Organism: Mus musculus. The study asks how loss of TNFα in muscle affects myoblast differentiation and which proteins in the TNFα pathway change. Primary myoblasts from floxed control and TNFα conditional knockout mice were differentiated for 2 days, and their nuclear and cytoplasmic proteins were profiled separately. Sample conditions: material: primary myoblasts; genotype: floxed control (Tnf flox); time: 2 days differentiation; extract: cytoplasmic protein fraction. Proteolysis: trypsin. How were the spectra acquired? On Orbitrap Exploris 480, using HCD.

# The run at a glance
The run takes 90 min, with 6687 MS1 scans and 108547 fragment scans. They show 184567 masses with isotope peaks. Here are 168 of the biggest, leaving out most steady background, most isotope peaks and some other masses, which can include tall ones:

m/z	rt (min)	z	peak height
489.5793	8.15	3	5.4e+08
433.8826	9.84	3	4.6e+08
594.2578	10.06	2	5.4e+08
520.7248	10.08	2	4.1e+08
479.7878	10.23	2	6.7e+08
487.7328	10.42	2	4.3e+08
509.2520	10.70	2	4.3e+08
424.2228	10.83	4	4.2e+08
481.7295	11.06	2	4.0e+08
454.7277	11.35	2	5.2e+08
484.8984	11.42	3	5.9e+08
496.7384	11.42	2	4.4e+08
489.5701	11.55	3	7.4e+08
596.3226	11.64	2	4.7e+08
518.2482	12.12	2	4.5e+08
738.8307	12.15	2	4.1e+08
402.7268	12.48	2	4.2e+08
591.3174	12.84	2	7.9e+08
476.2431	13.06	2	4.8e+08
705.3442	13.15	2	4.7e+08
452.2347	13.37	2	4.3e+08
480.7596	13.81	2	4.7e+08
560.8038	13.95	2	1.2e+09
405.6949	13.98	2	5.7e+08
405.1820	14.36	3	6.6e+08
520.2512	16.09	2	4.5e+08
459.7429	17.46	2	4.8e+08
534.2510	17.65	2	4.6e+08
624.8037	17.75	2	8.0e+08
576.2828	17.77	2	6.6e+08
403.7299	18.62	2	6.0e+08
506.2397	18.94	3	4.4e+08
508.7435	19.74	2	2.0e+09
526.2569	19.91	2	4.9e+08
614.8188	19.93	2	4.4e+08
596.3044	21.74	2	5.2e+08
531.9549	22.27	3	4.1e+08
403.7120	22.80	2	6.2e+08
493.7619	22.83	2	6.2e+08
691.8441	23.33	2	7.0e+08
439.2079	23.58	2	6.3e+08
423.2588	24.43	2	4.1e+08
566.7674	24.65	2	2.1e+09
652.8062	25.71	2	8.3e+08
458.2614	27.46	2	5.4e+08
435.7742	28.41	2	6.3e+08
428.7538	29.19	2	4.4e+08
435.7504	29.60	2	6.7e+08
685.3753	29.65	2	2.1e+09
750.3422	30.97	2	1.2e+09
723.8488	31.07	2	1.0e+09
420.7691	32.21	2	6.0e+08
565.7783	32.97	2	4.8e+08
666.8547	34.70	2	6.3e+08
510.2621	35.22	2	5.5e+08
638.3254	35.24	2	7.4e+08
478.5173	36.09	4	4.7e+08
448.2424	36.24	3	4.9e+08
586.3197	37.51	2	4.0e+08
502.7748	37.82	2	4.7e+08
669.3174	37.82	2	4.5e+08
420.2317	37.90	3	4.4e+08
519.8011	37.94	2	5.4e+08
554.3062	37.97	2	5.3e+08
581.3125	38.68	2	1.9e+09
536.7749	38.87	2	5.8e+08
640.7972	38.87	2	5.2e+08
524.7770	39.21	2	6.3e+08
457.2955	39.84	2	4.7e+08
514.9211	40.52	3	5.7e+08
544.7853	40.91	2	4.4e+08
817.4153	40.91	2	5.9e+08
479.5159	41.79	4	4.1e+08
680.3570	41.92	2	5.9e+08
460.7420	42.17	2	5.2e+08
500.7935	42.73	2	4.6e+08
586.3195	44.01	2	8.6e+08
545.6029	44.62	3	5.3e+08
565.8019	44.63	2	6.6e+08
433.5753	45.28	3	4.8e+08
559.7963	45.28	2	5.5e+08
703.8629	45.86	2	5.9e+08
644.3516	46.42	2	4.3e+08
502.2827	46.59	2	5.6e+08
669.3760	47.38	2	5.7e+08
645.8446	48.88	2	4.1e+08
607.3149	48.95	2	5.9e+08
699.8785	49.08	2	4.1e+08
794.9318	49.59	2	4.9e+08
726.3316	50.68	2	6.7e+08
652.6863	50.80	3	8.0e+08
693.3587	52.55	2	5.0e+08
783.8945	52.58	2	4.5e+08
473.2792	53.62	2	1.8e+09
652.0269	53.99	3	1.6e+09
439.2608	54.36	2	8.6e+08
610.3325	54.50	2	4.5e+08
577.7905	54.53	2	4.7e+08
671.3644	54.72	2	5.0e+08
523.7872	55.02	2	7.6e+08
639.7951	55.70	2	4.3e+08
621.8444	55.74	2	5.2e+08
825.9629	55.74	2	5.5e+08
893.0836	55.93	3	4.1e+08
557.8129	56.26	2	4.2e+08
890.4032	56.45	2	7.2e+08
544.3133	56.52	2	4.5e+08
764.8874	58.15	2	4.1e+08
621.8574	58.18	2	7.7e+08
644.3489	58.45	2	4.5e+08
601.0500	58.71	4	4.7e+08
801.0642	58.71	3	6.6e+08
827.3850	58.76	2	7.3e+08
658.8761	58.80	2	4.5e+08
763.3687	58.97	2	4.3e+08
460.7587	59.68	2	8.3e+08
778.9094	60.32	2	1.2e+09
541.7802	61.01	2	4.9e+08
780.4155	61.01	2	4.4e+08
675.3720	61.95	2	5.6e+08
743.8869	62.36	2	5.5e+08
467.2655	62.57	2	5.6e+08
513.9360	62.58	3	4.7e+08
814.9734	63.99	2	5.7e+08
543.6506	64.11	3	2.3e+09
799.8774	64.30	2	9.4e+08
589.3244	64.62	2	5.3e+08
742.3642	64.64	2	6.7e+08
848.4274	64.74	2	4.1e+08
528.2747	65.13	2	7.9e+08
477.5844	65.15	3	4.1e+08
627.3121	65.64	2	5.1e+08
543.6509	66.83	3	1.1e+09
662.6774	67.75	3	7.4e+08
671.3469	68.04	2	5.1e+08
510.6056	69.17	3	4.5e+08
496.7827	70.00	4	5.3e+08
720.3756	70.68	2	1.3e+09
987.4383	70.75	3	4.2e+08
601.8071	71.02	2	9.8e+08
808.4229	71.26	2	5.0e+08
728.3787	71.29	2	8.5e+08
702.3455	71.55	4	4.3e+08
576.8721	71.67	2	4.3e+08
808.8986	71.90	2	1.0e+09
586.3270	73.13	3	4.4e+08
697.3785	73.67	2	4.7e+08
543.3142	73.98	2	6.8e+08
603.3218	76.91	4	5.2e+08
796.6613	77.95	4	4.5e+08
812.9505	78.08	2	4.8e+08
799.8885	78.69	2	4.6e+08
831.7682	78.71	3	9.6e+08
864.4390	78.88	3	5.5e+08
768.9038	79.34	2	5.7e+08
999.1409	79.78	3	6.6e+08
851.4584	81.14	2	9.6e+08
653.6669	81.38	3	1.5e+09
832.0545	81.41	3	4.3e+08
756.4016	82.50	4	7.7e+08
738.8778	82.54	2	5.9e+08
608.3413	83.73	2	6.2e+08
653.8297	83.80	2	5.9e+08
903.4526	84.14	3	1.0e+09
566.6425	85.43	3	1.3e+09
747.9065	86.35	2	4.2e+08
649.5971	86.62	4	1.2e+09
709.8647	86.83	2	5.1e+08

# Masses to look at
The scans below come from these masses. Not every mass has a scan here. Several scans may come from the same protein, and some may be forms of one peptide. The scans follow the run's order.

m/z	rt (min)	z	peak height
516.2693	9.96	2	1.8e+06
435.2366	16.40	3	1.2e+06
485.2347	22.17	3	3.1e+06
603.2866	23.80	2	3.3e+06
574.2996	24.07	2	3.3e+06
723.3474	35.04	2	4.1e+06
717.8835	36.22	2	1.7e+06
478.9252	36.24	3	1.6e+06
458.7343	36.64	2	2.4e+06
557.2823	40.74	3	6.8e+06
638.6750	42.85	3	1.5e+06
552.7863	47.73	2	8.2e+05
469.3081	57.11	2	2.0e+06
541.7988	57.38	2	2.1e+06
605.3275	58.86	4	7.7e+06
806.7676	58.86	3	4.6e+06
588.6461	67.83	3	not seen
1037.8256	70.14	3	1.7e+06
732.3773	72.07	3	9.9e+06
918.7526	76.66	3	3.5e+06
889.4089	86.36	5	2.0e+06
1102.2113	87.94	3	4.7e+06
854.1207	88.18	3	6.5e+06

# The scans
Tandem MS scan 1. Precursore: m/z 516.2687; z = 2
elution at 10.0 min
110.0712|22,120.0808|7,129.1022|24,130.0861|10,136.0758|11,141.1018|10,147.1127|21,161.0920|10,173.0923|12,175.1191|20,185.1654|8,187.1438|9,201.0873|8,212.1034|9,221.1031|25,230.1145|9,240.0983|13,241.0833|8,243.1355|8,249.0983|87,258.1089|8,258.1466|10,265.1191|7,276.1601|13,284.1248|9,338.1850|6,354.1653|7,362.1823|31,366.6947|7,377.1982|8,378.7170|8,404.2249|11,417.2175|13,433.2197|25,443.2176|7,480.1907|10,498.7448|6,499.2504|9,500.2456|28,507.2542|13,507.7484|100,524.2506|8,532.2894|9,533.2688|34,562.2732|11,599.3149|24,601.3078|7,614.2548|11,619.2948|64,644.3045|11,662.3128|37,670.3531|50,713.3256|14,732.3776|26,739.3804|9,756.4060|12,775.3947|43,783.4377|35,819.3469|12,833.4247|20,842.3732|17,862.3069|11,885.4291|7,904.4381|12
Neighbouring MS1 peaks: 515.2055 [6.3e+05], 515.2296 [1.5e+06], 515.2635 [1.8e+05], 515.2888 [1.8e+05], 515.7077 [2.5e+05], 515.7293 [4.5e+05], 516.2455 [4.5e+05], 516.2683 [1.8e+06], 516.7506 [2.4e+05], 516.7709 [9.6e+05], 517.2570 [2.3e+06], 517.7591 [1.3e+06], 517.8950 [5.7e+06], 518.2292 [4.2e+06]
First choice: [Gln->pyro-Glu]-QHLAVSHEK (very high, 99%)
Peak assignments:
ion	m/z
b2	249.0983
y6	670.3531
y7	783.4377
b3	362.1823
y4	500.2456
b4	433.2197
a2	221.1031
y5	599.3149
y1-H2O	129.1022
Imm-H	110.0712
y1	147.1127
y1-NH3	130.0861
y2-H2O	258.1466
b5	532.2894
b8	885.4291
b6-H2O	601.3078
b8 2+	443.2176

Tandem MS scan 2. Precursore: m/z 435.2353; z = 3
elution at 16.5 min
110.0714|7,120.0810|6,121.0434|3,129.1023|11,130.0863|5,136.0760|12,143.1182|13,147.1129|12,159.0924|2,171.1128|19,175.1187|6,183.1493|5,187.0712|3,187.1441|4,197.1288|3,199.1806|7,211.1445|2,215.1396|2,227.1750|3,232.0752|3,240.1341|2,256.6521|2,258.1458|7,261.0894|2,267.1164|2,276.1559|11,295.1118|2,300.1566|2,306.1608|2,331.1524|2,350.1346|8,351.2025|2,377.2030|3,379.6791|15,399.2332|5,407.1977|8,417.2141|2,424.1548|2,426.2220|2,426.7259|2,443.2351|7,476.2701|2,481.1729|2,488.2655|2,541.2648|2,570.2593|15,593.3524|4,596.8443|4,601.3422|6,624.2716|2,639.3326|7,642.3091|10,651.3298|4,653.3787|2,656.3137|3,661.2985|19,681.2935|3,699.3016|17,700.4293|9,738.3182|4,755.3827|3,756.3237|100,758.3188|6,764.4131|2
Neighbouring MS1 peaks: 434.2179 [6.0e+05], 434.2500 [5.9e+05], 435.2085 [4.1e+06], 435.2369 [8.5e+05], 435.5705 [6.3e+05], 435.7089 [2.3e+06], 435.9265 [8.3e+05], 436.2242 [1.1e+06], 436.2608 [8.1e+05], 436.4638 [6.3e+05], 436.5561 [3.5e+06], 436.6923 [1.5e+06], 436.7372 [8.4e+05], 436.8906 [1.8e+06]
First choice: RANTPLYHGFK (high, 90%)
Peak assignments:
ion	m/z
Imm-Y	136.0760
y1	147.1129
y1-H2O	129.1023
b4	443.2351
Imm-H	110.0714
Imm-F	120.0810
y1-NH3	130.0863
y5	651.3298
y3	351.2025
y6	764.4131
y4	488.2655
b6	653.3787
Looks chimeric with: LGEYMEK, 2+, precursor 435.21. Ions: b2 171.1128, y2 276.1559, b3 300.1566, y3 407.1977, y4 570.2593, y5 699.3016, y6 756.3237

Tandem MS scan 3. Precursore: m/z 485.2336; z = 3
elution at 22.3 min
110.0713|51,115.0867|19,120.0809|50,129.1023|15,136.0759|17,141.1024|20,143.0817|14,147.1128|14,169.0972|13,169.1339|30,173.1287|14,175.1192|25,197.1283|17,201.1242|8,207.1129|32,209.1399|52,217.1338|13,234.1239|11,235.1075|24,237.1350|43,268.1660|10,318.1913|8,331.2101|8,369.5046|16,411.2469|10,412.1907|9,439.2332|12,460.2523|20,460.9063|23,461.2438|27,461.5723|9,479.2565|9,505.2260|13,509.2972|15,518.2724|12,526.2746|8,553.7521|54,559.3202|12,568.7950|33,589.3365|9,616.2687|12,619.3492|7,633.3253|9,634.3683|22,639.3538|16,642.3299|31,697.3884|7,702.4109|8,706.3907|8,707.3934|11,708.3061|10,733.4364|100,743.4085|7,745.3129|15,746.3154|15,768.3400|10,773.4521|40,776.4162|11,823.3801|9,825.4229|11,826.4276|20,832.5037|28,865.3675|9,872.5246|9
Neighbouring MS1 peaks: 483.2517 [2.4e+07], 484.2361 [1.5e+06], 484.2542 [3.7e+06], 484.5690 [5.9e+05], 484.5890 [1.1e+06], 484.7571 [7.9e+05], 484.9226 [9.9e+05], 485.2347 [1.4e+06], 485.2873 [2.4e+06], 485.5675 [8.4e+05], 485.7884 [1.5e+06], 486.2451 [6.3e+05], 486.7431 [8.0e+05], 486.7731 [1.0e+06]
First choice: SFLPGEGPGHGQDR (high, 90%)
Peak assignments:
ion	m/z
y11 2+	553.7521
Imm-H	110.0713
Imm-F	120.0809
a2	207.1129
y1	175.1192
b2	235.1075
y11 3+	369.5046
y10 2+	505.2260
internal-LPG	268.1660
y8 2+	412.1907
y8	823.3801
Looks chimeric with: RSENEEFVEVGR, 3+, precursor 484.23. Ions: y3 331.2101, y4 460.2523, y5 559.3202, b5 616.2687, y6 706.3907, b6 745.3129

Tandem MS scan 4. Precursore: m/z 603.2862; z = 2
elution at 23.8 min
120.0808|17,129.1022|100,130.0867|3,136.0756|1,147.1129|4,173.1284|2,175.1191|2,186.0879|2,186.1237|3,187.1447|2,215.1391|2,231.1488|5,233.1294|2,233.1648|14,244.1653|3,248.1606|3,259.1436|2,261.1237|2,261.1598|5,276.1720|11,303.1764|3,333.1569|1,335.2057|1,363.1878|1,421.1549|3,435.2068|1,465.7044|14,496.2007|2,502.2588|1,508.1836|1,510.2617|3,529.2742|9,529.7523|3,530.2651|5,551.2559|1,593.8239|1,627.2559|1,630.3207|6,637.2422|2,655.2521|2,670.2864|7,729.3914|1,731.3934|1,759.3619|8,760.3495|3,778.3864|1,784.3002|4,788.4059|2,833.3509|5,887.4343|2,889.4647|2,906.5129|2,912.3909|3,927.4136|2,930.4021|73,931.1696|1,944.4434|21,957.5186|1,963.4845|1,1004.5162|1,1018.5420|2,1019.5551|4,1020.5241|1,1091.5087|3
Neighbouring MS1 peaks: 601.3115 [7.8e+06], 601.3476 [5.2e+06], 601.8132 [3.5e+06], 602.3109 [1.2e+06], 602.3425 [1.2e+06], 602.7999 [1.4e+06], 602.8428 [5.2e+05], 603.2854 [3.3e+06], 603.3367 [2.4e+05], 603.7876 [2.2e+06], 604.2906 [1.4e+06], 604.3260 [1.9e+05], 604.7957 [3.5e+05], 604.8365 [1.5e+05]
First choice: FKPYC[Carbamidomethyl]SFEK (very high, 99%)
Peak assignments:
ion	m/z
y1-H2O	129.1022
b7	930.4021
Imm-F	120.0808
b7 2+	465.7044
b2	276.1720
y5	670.2864
y6	833.3509
internal-PYC[Carbamidomethyl]SFE	784.3002
y1	147.1129
y8 2+	529.7523
y1-NH3	130.0867
internal-PYC[Carbamidomethyl]	421.1549
b7-H2O	912.3909
y4	510.2617
internal-PYC[Carbamidomethyl]SF	655.2521
b2-NH3	259.1436
Imm-Y	136.0756
internal-PYC[Carbamidomethyl]S	508.1836
Looks chimeric with: LFGQETPEQR, 2+, precursor 602.80. Ions: y1 175.1191, b2 261.1598, y2 303.1764, y4 529.2742, y5 630.3207, y6 759.3619, y8 944.4434, y9 1091.5087

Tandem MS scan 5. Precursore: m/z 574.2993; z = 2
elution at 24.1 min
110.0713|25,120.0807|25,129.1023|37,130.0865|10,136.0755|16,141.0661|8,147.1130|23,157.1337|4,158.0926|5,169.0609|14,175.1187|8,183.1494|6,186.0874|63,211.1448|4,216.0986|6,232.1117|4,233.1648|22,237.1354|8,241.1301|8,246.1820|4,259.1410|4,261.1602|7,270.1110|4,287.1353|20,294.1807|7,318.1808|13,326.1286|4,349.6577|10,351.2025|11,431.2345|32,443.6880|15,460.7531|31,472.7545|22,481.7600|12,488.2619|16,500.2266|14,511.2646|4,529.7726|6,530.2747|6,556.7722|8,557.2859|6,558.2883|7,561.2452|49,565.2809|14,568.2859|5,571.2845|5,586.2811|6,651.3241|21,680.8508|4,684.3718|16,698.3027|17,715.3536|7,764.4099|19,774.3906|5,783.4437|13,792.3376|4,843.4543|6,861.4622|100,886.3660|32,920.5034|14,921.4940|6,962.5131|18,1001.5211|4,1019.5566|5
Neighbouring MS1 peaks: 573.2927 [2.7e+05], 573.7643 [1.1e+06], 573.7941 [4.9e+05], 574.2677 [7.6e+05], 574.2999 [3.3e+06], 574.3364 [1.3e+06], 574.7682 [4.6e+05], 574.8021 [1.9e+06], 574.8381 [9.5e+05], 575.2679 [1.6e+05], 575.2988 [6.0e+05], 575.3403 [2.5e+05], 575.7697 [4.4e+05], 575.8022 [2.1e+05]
Compared with scan 2, this peptide measures about 156.10 Da lighter. The peaks in common include that scan's y1, y3, y4, y5 and y6. Shifted by that mass: that scan's b4 to 287.1353 (b3 here).
First choice: ANTPLYHGFK (very high, 99%)
Peak assignments:
ion	m/z
y7	861.4622
b2	186.0874
y1-H2O	129.1023
y7 2+	431.2345
Imm-F	120.0807
Imm-H	110.0713
y1	147.1130
y8-H2O 2+	472.7545
y5	651.3241
b3	287.1353
y6	764.4099
y8	962.5131
y4	488.2619
Imm-Y	136.0755
b2-NH3	169.0609
y8 2+	481.7600
y3	351.2025
y1-NH3	130.0865
internal-PLYHGF	715.3536
y2	294.1807
y9-H2O 2+ isotope	530.2747
internal-PL-CO	183.1494
y9-H2O 2+	529.7726
internal-NT	216.0986
internal-PLYHG	568.2859
a2	158.0926
internal-PL	211.1448
internal-PLYH	511.2646
a3	259.1410
b3-NH3	270.1110
Looks chimeric with: FLGMHPC[Carbamidomethyl]ER, 2+, precursor 573.76. Ions: y1 175.1187, b2 261.1602, b3 318.1808, y4 561.2452, b5 586.2811, y5 698.3027, y7 886.3660

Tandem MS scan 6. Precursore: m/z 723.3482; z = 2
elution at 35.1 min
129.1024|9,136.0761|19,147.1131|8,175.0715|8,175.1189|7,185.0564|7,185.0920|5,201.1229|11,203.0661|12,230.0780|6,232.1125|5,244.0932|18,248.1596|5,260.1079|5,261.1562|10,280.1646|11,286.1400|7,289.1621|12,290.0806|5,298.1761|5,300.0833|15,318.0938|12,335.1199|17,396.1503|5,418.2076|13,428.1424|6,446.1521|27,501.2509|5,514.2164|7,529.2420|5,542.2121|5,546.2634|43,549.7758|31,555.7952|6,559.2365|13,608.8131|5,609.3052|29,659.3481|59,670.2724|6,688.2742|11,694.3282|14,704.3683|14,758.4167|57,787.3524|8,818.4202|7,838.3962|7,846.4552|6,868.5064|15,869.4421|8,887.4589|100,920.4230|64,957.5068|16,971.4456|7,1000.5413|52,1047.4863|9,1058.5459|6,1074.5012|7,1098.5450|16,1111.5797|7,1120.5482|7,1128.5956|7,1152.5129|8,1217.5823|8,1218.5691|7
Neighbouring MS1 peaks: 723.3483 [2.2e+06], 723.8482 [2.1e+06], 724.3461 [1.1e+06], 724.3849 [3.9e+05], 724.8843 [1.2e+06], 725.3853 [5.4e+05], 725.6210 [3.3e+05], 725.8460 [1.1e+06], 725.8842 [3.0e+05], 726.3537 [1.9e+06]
First choice: DSDQLEVIQENR (very high, 99%)
Peak assignments:
ion	m/z
y7	887.4589
y5	659.3481
y6	758.4167
y8	1000.5413
y4	546.2634
b4	446.1521
internal-DQ	244.0932
b3-H2O	300.0833
b5	559.2365
y3	418.2076
b3	318.0938
y2	289.1621
b2	203.0661
b6	688.2742
y7-H2O	869.4421
a2	175.0715
b7	787.3524
b2-H2O	185.0564
y1	175.1189
y9	1128.5956
y9-NH3	1111.5797
b4-H2O	428.1424
b6-H2O	670.2724
y9-H2O 2+	555.7952
y4-NH3	529.2420
b5-NH3	542.2121

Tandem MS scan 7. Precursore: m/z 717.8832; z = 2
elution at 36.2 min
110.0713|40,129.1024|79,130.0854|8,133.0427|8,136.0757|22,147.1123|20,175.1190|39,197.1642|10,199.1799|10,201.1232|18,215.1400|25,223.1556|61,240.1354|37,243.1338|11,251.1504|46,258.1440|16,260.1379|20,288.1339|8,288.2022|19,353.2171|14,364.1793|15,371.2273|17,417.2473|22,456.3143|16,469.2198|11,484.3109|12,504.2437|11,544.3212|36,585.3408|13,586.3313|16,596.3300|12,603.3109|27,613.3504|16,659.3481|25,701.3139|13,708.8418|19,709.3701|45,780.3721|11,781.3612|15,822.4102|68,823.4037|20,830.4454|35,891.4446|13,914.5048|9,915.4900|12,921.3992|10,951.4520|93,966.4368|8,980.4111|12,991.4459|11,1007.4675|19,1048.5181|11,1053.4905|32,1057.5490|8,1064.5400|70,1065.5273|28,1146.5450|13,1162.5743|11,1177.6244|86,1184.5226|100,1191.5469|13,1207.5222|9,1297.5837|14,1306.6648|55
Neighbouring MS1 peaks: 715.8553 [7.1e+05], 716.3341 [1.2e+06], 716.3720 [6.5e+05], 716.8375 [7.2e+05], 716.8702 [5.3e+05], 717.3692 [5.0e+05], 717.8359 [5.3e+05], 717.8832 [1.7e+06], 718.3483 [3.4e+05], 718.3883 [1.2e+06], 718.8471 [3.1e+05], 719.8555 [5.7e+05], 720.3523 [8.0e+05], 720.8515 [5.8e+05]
First choice: KELLEYDLQQR (very high, 99%)
Peak assignments:
ion	m/z
y7	951.4520
y9	1177.6244
y8	1064.5400
y6	822.4102
y10	1306.6648
p-NH3 2+	709.3701
y1	175.1190
b2-H2O	240.1354
y4	544.3212
y5	659.3481
internal-EL-CO	215.1400
Imm-Y	136.0757
b3	371.2273
b2	258.1440
b5	613.3504
a4	456.3143
b3-H2O	353.2171
b7	891.4446
b4	484.3109
b5-NH3	596.3300
internal-EL	243.1338

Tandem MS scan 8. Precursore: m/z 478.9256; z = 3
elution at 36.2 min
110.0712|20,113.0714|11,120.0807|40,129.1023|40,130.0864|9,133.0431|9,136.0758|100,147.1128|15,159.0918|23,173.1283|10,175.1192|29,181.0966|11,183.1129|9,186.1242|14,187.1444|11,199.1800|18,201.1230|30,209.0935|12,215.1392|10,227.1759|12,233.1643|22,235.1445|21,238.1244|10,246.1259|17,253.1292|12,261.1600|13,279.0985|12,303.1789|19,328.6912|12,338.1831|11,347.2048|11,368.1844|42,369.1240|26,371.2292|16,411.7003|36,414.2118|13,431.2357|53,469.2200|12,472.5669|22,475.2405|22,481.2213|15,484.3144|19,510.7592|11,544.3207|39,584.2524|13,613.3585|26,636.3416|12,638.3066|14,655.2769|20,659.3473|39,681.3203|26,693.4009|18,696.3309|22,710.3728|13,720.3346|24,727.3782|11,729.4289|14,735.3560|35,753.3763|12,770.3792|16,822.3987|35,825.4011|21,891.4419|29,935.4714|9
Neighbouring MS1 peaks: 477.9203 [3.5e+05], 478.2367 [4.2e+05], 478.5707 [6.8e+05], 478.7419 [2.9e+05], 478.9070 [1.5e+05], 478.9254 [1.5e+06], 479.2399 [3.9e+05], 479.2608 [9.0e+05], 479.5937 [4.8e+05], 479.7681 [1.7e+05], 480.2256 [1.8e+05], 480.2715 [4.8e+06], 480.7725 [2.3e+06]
The same neutral mass as scan 7, at another charge and at about the same time. The peaks in common include that scan's b3, b4, b5, b7, y1, y4 and y5.
First choice: KELLEYDLQQR (very high, 99%)
Peak assignments:
ion	m/z
Imm-Y	136.0758
y3	431.2357
y4	544.3207
y5	659.3473
y1	175.1192
b7	891.4419
b5	613.3585
y2	303.1789
b4	484.3144
b3	371.2292
y3-NH3	414.2118

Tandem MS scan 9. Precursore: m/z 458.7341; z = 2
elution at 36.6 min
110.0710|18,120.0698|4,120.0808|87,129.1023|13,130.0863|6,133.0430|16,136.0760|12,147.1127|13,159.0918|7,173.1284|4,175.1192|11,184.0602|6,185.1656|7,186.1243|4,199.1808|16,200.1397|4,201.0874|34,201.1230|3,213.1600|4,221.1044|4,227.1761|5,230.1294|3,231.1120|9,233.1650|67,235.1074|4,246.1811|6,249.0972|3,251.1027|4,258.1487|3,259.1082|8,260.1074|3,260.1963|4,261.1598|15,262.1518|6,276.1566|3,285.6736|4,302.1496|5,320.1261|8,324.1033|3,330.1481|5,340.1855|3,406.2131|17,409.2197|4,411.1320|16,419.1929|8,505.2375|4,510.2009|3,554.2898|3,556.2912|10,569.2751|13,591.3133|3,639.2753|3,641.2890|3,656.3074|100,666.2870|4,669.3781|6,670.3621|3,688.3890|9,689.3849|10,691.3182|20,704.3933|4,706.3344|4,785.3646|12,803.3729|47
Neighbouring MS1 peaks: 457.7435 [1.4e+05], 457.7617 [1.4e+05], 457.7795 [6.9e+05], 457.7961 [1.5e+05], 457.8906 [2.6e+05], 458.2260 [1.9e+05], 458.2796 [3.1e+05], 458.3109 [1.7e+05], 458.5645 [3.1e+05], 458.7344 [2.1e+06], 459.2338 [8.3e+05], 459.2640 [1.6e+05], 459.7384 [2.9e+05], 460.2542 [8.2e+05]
First choice: LFSYC[Carbamidomethyl]VK (very high, 99%)
Peak assignments:
ion	m/z
y5	656.3074
Imm-F	120.0808
a2	233.1650
y6	803.3729
y3	406.2131
Imm-C(cam)	133.0430
internal-SYC[Carbamidomethyl]	411.1320
b2	261.1598
y4	569.2751
y1	147.1127
y1-H2O	129.1023
Imm-Y	136.0760
y6-H2O	785.3646
y2	246.1811
y1-NH3	130.0863
internal-SY	251.1027
internal-FS	235.1074
internal-SYC[Carbamidomethyl]V	510.2009
internal-C[Carbamidomethyl]V	260.1074
y5-NH3	639.2753
internal-YC[Carbamidomethyl]	324.1033

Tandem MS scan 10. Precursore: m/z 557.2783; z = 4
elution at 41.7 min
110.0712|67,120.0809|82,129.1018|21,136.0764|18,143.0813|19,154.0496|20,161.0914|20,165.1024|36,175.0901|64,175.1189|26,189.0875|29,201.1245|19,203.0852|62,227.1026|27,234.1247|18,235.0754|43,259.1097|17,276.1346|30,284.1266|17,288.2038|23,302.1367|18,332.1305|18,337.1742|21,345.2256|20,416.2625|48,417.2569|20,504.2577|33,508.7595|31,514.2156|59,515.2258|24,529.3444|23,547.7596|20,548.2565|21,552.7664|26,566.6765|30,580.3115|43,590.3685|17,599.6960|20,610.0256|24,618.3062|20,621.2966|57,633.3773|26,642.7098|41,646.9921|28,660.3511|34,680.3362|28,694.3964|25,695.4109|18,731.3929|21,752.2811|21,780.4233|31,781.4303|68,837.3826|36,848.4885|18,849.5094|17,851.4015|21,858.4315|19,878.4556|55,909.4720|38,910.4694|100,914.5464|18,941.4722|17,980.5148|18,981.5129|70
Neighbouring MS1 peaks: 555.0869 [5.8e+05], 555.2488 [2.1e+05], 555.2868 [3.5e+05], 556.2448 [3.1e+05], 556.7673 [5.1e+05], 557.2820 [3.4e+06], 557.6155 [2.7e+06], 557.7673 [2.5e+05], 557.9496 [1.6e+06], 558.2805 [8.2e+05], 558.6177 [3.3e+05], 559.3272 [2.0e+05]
First choice: STVSHFNIVHYDC[Carbamidomethyl]HLAAVR (very high, 99%)
Peak assignments:
ion	m/z
Imm-F	120.0809
Imm-H	110.0712
y10 2+	621.2966
y4	416.2625
b2	189.0875
y16 3+	646.9921
y9 2+	552.7664
y1	175.1189
internal-VHYD	515.2258
y5	529.3444
a2	161.0914
y3	345.2256
Imm-Y	136.0764
y8	941.4722

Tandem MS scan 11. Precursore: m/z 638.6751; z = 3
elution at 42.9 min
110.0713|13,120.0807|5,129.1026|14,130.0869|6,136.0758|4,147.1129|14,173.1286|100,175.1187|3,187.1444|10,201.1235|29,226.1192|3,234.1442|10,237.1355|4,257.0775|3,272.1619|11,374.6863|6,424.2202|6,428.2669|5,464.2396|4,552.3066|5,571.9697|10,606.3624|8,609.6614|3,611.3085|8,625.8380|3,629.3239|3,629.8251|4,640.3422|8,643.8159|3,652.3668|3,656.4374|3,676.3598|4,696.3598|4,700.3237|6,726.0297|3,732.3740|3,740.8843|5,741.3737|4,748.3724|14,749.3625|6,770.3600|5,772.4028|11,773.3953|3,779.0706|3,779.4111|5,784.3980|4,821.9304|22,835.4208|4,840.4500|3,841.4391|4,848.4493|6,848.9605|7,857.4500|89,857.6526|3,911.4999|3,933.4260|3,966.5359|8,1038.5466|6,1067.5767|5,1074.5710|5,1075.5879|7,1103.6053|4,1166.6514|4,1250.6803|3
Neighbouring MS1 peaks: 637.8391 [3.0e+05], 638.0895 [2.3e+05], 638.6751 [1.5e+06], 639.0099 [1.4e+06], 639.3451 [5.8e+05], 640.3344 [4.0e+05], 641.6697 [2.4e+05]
First choice: SIAVTRPN[Deamidated]NLVHFTESK (high, 90%); else SIAVTRPNN[Deamidated]LVHFTESK (very low, 5%)
Peak assignments for the first candidate:
ion	m/z
a2	173.1286
y15 2+	857.4500
b2	201.1235
y14 2+	821.9304
y1-H2O	129.1026
y1	147.1129
y6	748.3724
Imm-H	110.0713
y13 2+	772.4028
b3	272.1619
y2	234.1442
y15 3+	571.9697
y5	611.3085
y6 2+	374.6863
y1-NH3	130.0869
y7 2+	424.2202
y15-H2O 2+	848.4493
b10	1067.5767
y9	1074.5710
Imm-F	120.0807
y4	464.2396
internal-VH	237.1355
b11	1166.6514
b12 2+	652.3668
y11 2+	643.8159
b8	840.4500
y16 3+	609.6614

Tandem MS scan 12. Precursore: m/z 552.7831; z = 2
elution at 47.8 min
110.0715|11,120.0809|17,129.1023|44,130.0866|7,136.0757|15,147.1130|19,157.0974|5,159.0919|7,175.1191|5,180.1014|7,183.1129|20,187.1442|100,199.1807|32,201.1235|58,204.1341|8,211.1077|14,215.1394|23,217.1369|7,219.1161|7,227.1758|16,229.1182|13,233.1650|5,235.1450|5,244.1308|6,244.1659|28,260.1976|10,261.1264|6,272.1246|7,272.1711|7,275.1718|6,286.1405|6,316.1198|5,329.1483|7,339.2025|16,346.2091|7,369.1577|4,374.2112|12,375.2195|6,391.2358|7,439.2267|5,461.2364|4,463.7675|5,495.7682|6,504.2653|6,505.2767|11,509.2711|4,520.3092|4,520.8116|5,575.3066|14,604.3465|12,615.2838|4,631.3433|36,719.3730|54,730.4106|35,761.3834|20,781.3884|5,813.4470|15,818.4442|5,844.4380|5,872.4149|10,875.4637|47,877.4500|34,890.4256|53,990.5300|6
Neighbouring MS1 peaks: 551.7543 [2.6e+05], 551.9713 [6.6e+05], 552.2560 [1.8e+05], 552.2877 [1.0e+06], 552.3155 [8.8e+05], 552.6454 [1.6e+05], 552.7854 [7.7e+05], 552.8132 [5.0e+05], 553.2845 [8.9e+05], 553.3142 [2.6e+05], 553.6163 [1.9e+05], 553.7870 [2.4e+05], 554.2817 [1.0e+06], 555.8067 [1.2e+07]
First choice: TIEWAEDIK (very high, 99%)
Peak assignments:
ion	m/z
a2	187.1442
y7	890.4256
y1-H2O	129.1023
b2	215.1394
y6	761.3834
y1	147.1130
y5	575.3066
y2	260.1976
y7-H2O	872.4149
y1-NH3	130.0866
Imm-W	159.0919
y4	504.2653
Looks chimeric with: EVGVDVNFPK, 2+, precursor 552.29. Ions: b2 229.1182, y2 244.1659, b3 286.1405, y3 391.2358, y4 505.2767, y5 604.3465, y6 719.3730, y7 818.4442, y8 875.4637

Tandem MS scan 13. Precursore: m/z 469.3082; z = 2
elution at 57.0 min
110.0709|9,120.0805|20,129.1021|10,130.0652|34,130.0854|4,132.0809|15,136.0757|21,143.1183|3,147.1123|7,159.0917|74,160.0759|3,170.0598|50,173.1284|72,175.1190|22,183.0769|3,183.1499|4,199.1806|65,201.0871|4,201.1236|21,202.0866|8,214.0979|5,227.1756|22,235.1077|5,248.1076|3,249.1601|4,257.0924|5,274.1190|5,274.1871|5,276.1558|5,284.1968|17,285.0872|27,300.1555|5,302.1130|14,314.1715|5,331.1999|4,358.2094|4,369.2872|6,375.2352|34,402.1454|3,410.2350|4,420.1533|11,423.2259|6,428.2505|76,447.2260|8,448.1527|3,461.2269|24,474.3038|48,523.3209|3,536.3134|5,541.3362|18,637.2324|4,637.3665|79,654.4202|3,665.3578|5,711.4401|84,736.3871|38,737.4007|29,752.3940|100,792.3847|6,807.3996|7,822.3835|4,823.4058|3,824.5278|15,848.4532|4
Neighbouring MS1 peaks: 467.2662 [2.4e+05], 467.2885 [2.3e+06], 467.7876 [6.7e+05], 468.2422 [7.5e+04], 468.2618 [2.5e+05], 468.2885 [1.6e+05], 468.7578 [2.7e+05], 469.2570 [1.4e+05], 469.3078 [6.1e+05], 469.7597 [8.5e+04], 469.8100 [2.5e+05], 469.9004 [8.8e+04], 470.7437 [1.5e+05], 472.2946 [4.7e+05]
First choice: ILGILPPSK (very high, 99%)
Peak assignments:
ion	m/z
y7	711.4401
y4	428.2505
a2	199.1806
b2	227.1756
y5	541.3362
b3	284.1968
y8	824.5278
y1-H2O	129.1021
y1	147.1123
y3-NH3	314.1715
y4-H2O	410.2350
y3	331.1999
y1-NH3	130.0854
y6	654.4202
y5-H2O	523.3209

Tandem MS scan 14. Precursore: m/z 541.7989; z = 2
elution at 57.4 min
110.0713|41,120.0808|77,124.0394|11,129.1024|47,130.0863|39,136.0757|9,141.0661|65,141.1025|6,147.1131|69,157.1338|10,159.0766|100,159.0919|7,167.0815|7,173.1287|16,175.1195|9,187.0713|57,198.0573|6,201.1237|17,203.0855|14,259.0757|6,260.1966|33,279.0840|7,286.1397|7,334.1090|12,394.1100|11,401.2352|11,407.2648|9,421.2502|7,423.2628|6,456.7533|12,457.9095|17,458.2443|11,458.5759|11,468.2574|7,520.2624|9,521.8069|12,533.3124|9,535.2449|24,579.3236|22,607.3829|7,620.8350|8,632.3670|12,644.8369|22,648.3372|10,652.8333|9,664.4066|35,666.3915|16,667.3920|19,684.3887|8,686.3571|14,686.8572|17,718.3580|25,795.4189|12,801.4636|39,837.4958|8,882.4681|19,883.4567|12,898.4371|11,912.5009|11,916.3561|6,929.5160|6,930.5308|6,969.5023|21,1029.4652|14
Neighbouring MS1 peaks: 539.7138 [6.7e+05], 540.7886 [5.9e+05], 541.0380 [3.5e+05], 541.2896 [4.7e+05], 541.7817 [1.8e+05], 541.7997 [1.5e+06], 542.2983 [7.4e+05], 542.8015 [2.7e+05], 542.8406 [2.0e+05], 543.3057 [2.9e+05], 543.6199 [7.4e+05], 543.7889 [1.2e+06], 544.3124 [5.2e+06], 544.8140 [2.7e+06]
First choice: ISSYVSWIK (very high, 98%)
Peak assignments:
ion	m/z
y1	147.1131
y1-H2O	129.1024
y1-NH3	130.0863
y2	260.1966
y8	969.5023
y7	882.4681
b2	201.1237
a2	173.1287
y5	632.3670
y4	533.3124
Imm-Y	136.0757
Imm-W	159.0919
Looks chimeric with: GEM[Oxidation]MDLQHGSLFLK, 3+, precursor 541.26. Ions: b2 187.0713, b3 334.1090, y3 407.2648, y5 607.3829, y6 664.4066, y7 801.4636, y8 929.5160

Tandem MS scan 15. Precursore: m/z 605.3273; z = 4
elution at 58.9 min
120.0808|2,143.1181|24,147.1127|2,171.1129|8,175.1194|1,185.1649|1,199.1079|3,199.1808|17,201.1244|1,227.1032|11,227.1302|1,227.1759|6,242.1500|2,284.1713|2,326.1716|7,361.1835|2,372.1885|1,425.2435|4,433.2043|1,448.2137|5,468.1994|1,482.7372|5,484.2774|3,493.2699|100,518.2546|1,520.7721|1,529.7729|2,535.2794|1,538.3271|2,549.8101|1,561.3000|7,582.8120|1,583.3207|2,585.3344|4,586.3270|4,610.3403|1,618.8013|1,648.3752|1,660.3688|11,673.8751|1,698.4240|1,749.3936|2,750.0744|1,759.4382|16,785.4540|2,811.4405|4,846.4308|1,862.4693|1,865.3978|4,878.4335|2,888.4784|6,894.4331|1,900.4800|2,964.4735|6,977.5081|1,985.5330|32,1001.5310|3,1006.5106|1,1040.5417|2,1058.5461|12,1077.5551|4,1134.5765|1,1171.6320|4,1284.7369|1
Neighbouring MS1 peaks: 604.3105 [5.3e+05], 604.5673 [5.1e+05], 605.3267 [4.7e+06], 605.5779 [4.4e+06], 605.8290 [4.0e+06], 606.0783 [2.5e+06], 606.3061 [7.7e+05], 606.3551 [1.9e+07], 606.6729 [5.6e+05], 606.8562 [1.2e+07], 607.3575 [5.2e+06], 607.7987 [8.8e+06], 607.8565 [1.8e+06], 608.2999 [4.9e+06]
First choice: GLAMQHPATQVLIGTDSITSLHK (very high, 99%)
Peak assignments:
ion	m/z
a2	143.1181
y10	1058.5461
b2	171.1129
y5	585.3344
y11	1171.6320
y11 2+	586.3270
y9	1001.5310
y7	785.4540
b3	242.1500
y8	900.4800
y1	147.1127
y10-H2O	1040.5417
y10 2+	529.7729
y2	284.1713
y6	698.4240
b10 2+	518.2546
y10-H2O 2+	520.7721
y21 3+	750.0744
b11	1134.5765
internal-AMQH	468.1994
y12	1284.7369

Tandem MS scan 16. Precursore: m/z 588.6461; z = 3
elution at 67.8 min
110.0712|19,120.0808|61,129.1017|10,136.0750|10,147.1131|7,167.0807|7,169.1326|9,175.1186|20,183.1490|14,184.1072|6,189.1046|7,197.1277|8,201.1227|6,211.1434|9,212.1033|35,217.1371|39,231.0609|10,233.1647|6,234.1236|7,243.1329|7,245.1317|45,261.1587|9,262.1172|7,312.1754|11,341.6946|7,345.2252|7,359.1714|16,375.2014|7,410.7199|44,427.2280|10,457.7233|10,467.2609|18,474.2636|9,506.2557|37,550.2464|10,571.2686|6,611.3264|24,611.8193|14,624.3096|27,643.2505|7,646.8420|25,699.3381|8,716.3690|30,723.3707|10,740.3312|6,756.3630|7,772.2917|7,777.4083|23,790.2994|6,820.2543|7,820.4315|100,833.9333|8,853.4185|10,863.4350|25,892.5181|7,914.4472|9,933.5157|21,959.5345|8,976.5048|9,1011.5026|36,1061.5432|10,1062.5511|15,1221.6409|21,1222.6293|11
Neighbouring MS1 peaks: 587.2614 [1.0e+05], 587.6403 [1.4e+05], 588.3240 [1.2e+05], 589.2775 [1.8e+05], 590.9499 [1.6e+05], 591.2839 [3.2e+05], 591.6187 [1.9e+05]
First choice: PNFLAPLPHEMTQLR (very high, 99%)
Peak assignments:
ion	m/z
Imm-F	120.0808
y8 2+	506.2557
y8	1011.5026
b2	212.1033
b11 2+	624.3096
y11 2+	646.8420
y10 2+	611.3264
y10	1221.6409
y1	175.1186
Imm-H	110.0712
b3	359.1714
y7 2+	457.7233
y7	914.4472
y14 2+	833.9333
internal-NFL	375.2014
a2	184.1072

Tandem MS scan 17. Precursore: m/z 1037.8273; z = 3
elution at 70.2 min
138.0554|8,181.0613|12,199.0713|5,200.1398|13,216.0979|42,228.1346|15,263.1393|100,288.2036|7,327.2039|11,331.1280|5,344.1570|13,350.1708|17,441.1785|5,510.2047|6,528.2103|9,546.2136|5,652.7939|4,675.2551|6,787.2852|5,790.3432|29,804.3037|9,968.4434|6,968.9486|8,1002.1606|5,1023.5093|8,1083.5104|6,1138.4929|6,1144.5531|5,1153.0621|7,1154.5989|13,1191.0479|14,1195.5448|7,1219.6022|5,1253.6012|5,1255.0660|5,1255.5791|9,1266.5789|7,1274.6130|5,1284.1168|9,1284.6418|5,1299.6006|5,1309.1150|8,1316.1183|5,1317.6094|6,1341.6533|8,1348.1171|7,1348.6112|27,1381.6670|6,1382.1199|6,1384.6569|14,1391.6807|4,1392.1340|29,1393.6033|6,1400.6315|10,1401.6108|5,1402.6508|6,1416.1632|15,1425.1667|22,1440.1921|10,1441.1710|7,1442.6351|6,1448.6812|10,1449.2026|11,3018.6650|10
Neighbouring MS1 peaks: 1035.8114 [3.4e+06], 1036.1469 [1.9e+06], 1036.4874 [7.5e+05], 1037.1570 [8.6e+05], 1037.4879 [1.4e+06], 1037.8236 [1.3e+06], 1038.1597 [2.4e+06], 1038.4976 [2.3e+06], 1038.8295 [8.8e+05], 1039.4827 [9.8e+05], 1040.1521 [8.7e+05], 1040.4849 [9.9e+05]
First choice: SQQSDEEPVAASQLLKPHTTSSPPDMSPF (high, 90%)
Peak assignments:
ion	m/z
y2	263.1393
b2	216.0979
y7	790.3432
b27 2+	1425.1667
y3	350.1708
b27-H2O 2+	1416.1632
y26 2+	1384.6569
b3	344.1570
y22 2+	1154.5989
y13	1400.6315
y27 2+	1448.6812
y27-NH3 2+	1440.1921
b7	804.3037
b5-H2O	528.2103
b22-NH3 2+	1153.0621
b26 2+	1381.6670
b6	675.2551
b25 2+	1316.1183
b2-NH3	199.0713
b5	546.2136
y24-H2O 2+	1274.6130
b7-NH3	787.2852
internal-PPDM	441.1785

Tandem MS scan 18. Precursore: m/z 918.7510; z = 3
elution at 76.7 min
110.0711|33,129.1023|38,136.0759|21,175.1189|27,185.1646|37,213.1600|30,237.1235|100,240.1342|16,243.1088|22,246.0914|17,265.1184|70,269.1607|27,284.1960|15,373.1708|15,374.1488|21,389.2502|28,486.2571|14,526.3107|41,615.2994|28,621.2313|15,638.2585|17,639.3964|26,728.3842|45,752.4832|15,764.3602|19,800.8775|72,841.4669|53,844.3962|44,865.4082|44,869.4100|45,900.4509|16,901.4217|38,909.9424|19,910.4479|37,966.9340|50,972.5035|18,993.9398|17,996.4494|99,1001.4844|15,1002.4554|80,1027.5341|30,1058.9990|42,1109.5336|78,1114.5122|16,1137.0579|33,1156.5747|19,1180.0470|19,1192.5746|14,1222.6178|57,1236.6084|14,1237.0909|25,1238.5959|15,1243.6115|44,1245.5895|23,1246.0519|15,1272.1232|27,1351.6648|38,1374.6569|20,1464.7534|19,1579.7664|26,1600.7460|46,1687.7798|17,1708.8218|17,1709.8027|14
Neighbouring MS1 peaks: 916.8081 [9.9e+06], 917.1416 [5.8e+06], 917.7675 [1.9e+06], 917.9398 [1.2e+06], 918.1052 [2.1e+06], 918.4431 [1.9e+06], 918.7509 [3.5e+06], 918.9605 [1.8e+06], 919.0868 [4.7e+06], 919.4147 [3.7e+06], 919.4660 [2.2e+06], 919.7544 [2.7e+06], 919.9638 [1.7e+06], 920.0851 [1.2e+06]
First choice: TYMNQLAMNSPEMSEC[Carbamidomethyl]DILHTLR (very high, 99%)
Peak assignments:
ion	m/z
a2	237.1235
y17 2+	1002.4554
y13 2+	800.8775
b2	265.1184
y16 2+	966.9340
y13	1600.7460
y10	1243.6115
y14 2+	844.3962
y18 2+	1058.9990
y4	526.3107
y15 2+	901.4217
Imm-H	110.0711
y8	1027.5341
y3	389.2502
y1	175.1189
y5	639.3964
internal-NQ	243.1088
internal-MNQ	374.1488
Imm-Y	136.0759
y11	1374.6569
y20 2+	1180.0470
y9	1156.5747
internal-MN	246.0914
b5	638.2585
y17-NH3 2+	993.9398
y14	1687.7798
y19-NH3 2+	1114.5122
b5-NH3	621.2313
y6	752.4832

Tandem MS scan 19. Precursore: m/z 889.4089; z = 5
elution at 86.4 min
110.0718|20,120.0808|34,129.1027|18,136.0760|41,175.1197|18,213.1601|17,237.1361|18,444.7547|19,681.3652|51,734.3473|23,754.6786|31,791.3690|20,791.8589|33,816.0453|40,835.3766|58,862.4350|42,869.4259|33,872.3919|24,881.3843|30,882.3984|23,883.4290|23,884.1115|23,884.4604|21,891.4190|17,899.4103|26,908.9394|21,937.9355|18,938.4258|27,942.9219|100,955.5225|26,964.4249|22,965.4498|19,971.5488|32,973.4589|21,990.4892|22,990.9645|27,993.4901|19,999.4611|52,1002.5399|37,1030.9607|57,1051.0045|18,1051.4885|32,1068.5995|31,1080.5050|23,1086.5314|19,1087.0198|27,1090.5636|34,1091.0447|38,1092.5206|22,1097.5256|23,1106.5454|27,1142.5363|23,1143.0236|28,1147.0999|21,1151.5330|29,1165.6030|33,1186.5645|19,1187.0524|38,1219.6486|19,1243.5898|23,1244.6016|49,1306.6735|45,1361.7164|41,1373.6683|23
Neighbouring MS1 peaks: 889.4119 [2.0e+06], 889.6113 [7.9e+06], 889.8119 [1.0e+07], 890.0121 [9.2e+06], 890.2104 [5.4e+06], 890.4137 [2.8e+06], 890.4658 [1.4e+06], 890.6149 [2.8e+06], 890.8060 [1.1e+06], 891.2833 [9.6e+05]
First choice: HVMVLEC[Carbamidomethyl]TC[Carbamidomethyl]HIMSYLADVTNALSQSN[Deamidated]GQGPSHLSVDGEER (high, 85%)
Peak assignments:
ion	m/z
y18 2+	942.9219
y16 2+	835.3766
b17 2+	1030.9607
y19 2+	999.4611
Imm-Y	136.0760
b21 3+	816.0453
y15 2+	791.8589
b14 2+	881.3843
y19-NH3 2+	990.9645
y17 2+	899.4103
b14-H2O 2+	872.3919
y14 2+	734.3473
b18 2+	1080.5050
y22 2+	1142.5363
b16-H2O 2+	964.4249
b16 2+	973.4589
Imm-H	110.0718
y1	175.1197
b15 2+	937.9355
b2	237.1361

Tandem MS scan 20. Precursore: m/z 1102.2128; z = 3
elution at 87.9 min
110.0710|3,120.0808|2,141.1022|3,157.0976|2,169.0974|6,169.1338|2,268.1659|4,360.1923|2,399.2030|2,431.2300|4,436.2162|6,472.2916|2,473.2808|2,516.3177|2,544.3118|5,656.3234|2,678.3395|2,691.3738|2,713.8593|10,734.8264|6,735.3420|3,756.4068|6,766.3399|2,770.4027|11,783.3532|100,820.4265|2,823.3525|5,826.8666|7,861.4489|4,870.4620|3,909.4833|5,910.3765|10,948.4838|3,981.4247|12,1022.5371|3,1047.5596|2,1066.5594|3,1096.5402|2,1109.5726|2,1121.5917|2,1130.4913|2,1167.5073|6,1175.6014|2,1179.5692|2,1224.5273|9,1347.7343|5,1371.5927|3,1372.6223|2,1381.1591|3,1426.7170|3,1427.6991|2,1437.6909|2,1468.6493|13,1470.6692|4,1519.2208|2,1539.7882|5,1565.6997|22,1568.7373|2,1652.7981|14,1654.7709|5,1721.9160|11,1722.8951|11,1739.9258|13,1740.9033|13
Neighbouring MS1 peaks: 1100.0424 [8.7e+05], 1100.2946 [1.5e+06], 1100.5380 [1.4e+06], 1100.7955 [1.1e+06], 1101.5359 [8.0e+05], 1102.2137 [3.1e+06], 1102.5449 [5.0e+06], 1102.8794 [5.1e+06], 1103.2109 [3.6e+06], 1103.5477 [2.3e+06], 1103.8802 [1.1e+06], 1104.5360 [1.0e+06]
First choice: APVYLFEQVQHNLLSPPFGWASGSQDSSSR (very high, 99%)
Peak assignments:
ion	m/z
y15 2+	783.3532
y15	1565.6997
p 2+	1652.7981
b15	1739.9258
y14	1468.6493
y10	981.4247
b15-NH3	1722.8951
b15-H2O	1721.9160
b13 2+	770.4027
b12 2+	713.8593
y9	910.3765
y12	1224.5273
y16 2+	826.8666
y14 2+	734.8264
b2	169.0974
y4	436.2162
y11	1167.5073
y8	823.3525
b13	1539.7882
b5	544.3118
b3	268.1659
b15-H2O 2+	861.4489
b4	431.2300
y25 2+	1381.1591
Imm-H	110.0710
b12	1426.7170
y13	1371.5927
b8	948.4838
a2	141.1022
b15 2+	870.4620
y27 2+	1519.2208
internal-PVY	360.1923
b9	1047.5596
internal-PPFGWA	656.3234
y26 2+	1437.6909
Imm-F	120.0808
internal-PPFG	399.2030
b6	691.3738
b7	820.4265
b10	1175.6014
y7	766.3399
p-NH3 3+	1096.5402
y25-NH3 2+	1372.6223
a5	516.3177

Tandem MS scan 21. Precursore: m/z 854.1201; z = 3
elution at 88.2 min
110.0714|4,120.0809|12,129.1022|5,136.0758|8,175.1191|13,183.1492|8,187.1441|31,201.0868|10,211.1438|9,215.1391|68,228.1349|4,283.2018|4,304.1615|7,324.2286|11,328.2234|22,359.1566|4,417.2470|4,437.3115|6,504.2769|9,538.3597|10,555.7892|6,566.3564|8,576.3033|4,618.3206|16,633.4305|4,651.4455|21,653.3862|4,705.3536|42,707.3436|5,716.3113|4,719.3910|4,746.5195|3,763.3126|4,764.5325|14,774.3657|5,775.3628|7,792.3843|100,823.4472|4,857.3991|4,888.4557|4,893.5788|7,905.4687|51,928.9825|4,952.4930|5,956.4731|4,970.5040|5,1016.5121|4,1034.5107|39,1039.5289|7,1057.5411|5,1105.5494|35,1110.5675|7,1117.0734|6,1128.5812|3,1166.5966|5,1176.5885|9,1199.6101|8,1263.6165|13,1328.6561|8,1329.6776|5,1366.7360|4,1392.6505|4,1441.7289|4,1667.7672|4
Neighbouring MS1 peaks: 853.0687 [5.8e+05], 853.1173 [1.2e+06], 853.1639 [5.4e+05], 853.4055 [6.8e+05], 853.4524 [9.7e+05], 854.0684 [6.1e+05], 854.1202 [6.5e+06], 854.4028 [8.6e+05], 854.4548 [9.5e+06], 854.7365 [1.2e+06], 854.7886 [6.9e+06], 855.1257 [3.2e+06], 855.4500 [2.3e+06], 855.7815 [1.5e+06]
First choice: TLLPLLLESSTESAAEISSNSLER (very high, 99%)
Peak assignments:
ion	m/z
y7	792.3843
b2	215.1391
y8	905.4687
y6	705.3536
y9	1034.5107
y10	1105.5494
a2	187.1441
b3	328.2234
b6	651.4455
y5	618.3206
b7	764.5325
y1	175.1191
y12	1263.6165
internal-LLP	324.2286
internal-AE	201.0868
b5	538.3597
y11	1176.5885
internal-LP	211.1438
y4	504.2769
internal-PLLLE	566.3564
internal-LP-CO	183.1492
y2	304.1615
b8	893.5788
y7-NH3	775.3628
y21 2+	1117.0734
internal-LLPL	437.3115
y3	417.2470
y13	1392.6505
b6-H2O	633.4305
y16	1667.7672
internal-ESAA	359.1566
internal-PLLLES	653.3862
b13-H2O	1366.7360
b7-H2O	746.5195

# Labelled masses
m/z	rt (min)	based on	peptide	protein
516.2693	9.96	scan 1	[Gln->pyro-Glu]-QHLAVSHEK	Ubr4
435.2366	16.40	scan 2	RANTPLYHGFK	Ubr4
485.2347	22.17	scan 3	SFLPGEGPGHGQDR	Sh3pxd2b
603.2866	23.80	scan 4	FKPYC[Carbamidomethyl]SFEK	Ubr4
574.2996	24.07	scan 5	ANTPLYHGFK	Ubr4
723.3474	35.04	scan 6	DSDQLEVIQENR	Ubr4
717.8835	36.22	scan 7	KELLEYDLQQR	Ubr4
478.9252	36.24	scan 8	KELLEYDLQQR	Ubr4
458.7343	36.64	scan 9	LFSYC[Carbamidomethyl]VK	Ubr4
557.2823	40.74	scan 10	STVSHFNIVHYDC[Carbamidomethyl]HLAAVR	Ubr4
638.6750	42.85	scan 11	SIAVTRPN[Deamidated]NLVHFTESK (site uncertain)	Ubr4
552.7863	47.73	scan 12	TIEWAEDIK	Ubap1
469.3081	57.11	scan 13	ILGILPPSK	Ubr4
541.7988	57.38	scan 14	ISSYVSWIK	Ubr4
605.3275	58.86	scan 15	GLAMQHPATQVLIGTDSITSLHK	Ubr4
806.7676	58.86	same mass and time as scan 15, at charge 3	GLAMQHPATQVLIGTDSITSLHK	Ubr4
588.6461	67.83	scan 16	PNFLAPLPHEMTQLR	Sh3pxd2b
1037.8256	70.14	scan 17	SQQSDEEPVAASQLLKPHTTSSPPDMSPF	Ubr4
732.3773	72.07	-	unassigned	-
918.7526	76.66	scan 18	TYMNQLAMNSPEMSEC[Carbamidomethyl]DILHTLR	Ubr4
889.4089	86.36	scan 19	HVMVLEC[Carbamidomethyl]TC[Carbamidomethyl]HIMSYLADVTNALSQSN[Deamidated]GQGPSHLSVDGEER	Ubr4
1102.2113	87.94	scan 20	APVYLFEQVQHNLLSPPFGWASGSQDSSSR	Ubr4
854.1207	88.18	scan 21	TLLPLLLESSTESAAEISSNSLER	Ubr4

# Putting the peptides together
- Scans 1, 2, 4, 5, 6, 7, 8, 9, 10, 11, 13, 14, 15, 17, 18, 19, 20 and 21: 17 peptides of E3 ubiquitin-protein ligase UBR4 (Ubr4, A2AN08). These scans cover residues 872-912, 1009-1040, 1047-1055, 1312-1335, 1477-1488, 1588-1627, 1908-1916, 2577-2593, 3108-3136, 3823-3833, 4508-4514, 4635-4643, 4725-4747 and 4875-4893 of its 5180 residues.
- Scans 3 and 16: 2 peptides of SH3 and PX domain-containing protein 2B (Sh3pxd2b, A2AAY5). These scans cover residues 434-448 and 696-709 of its 908 residues.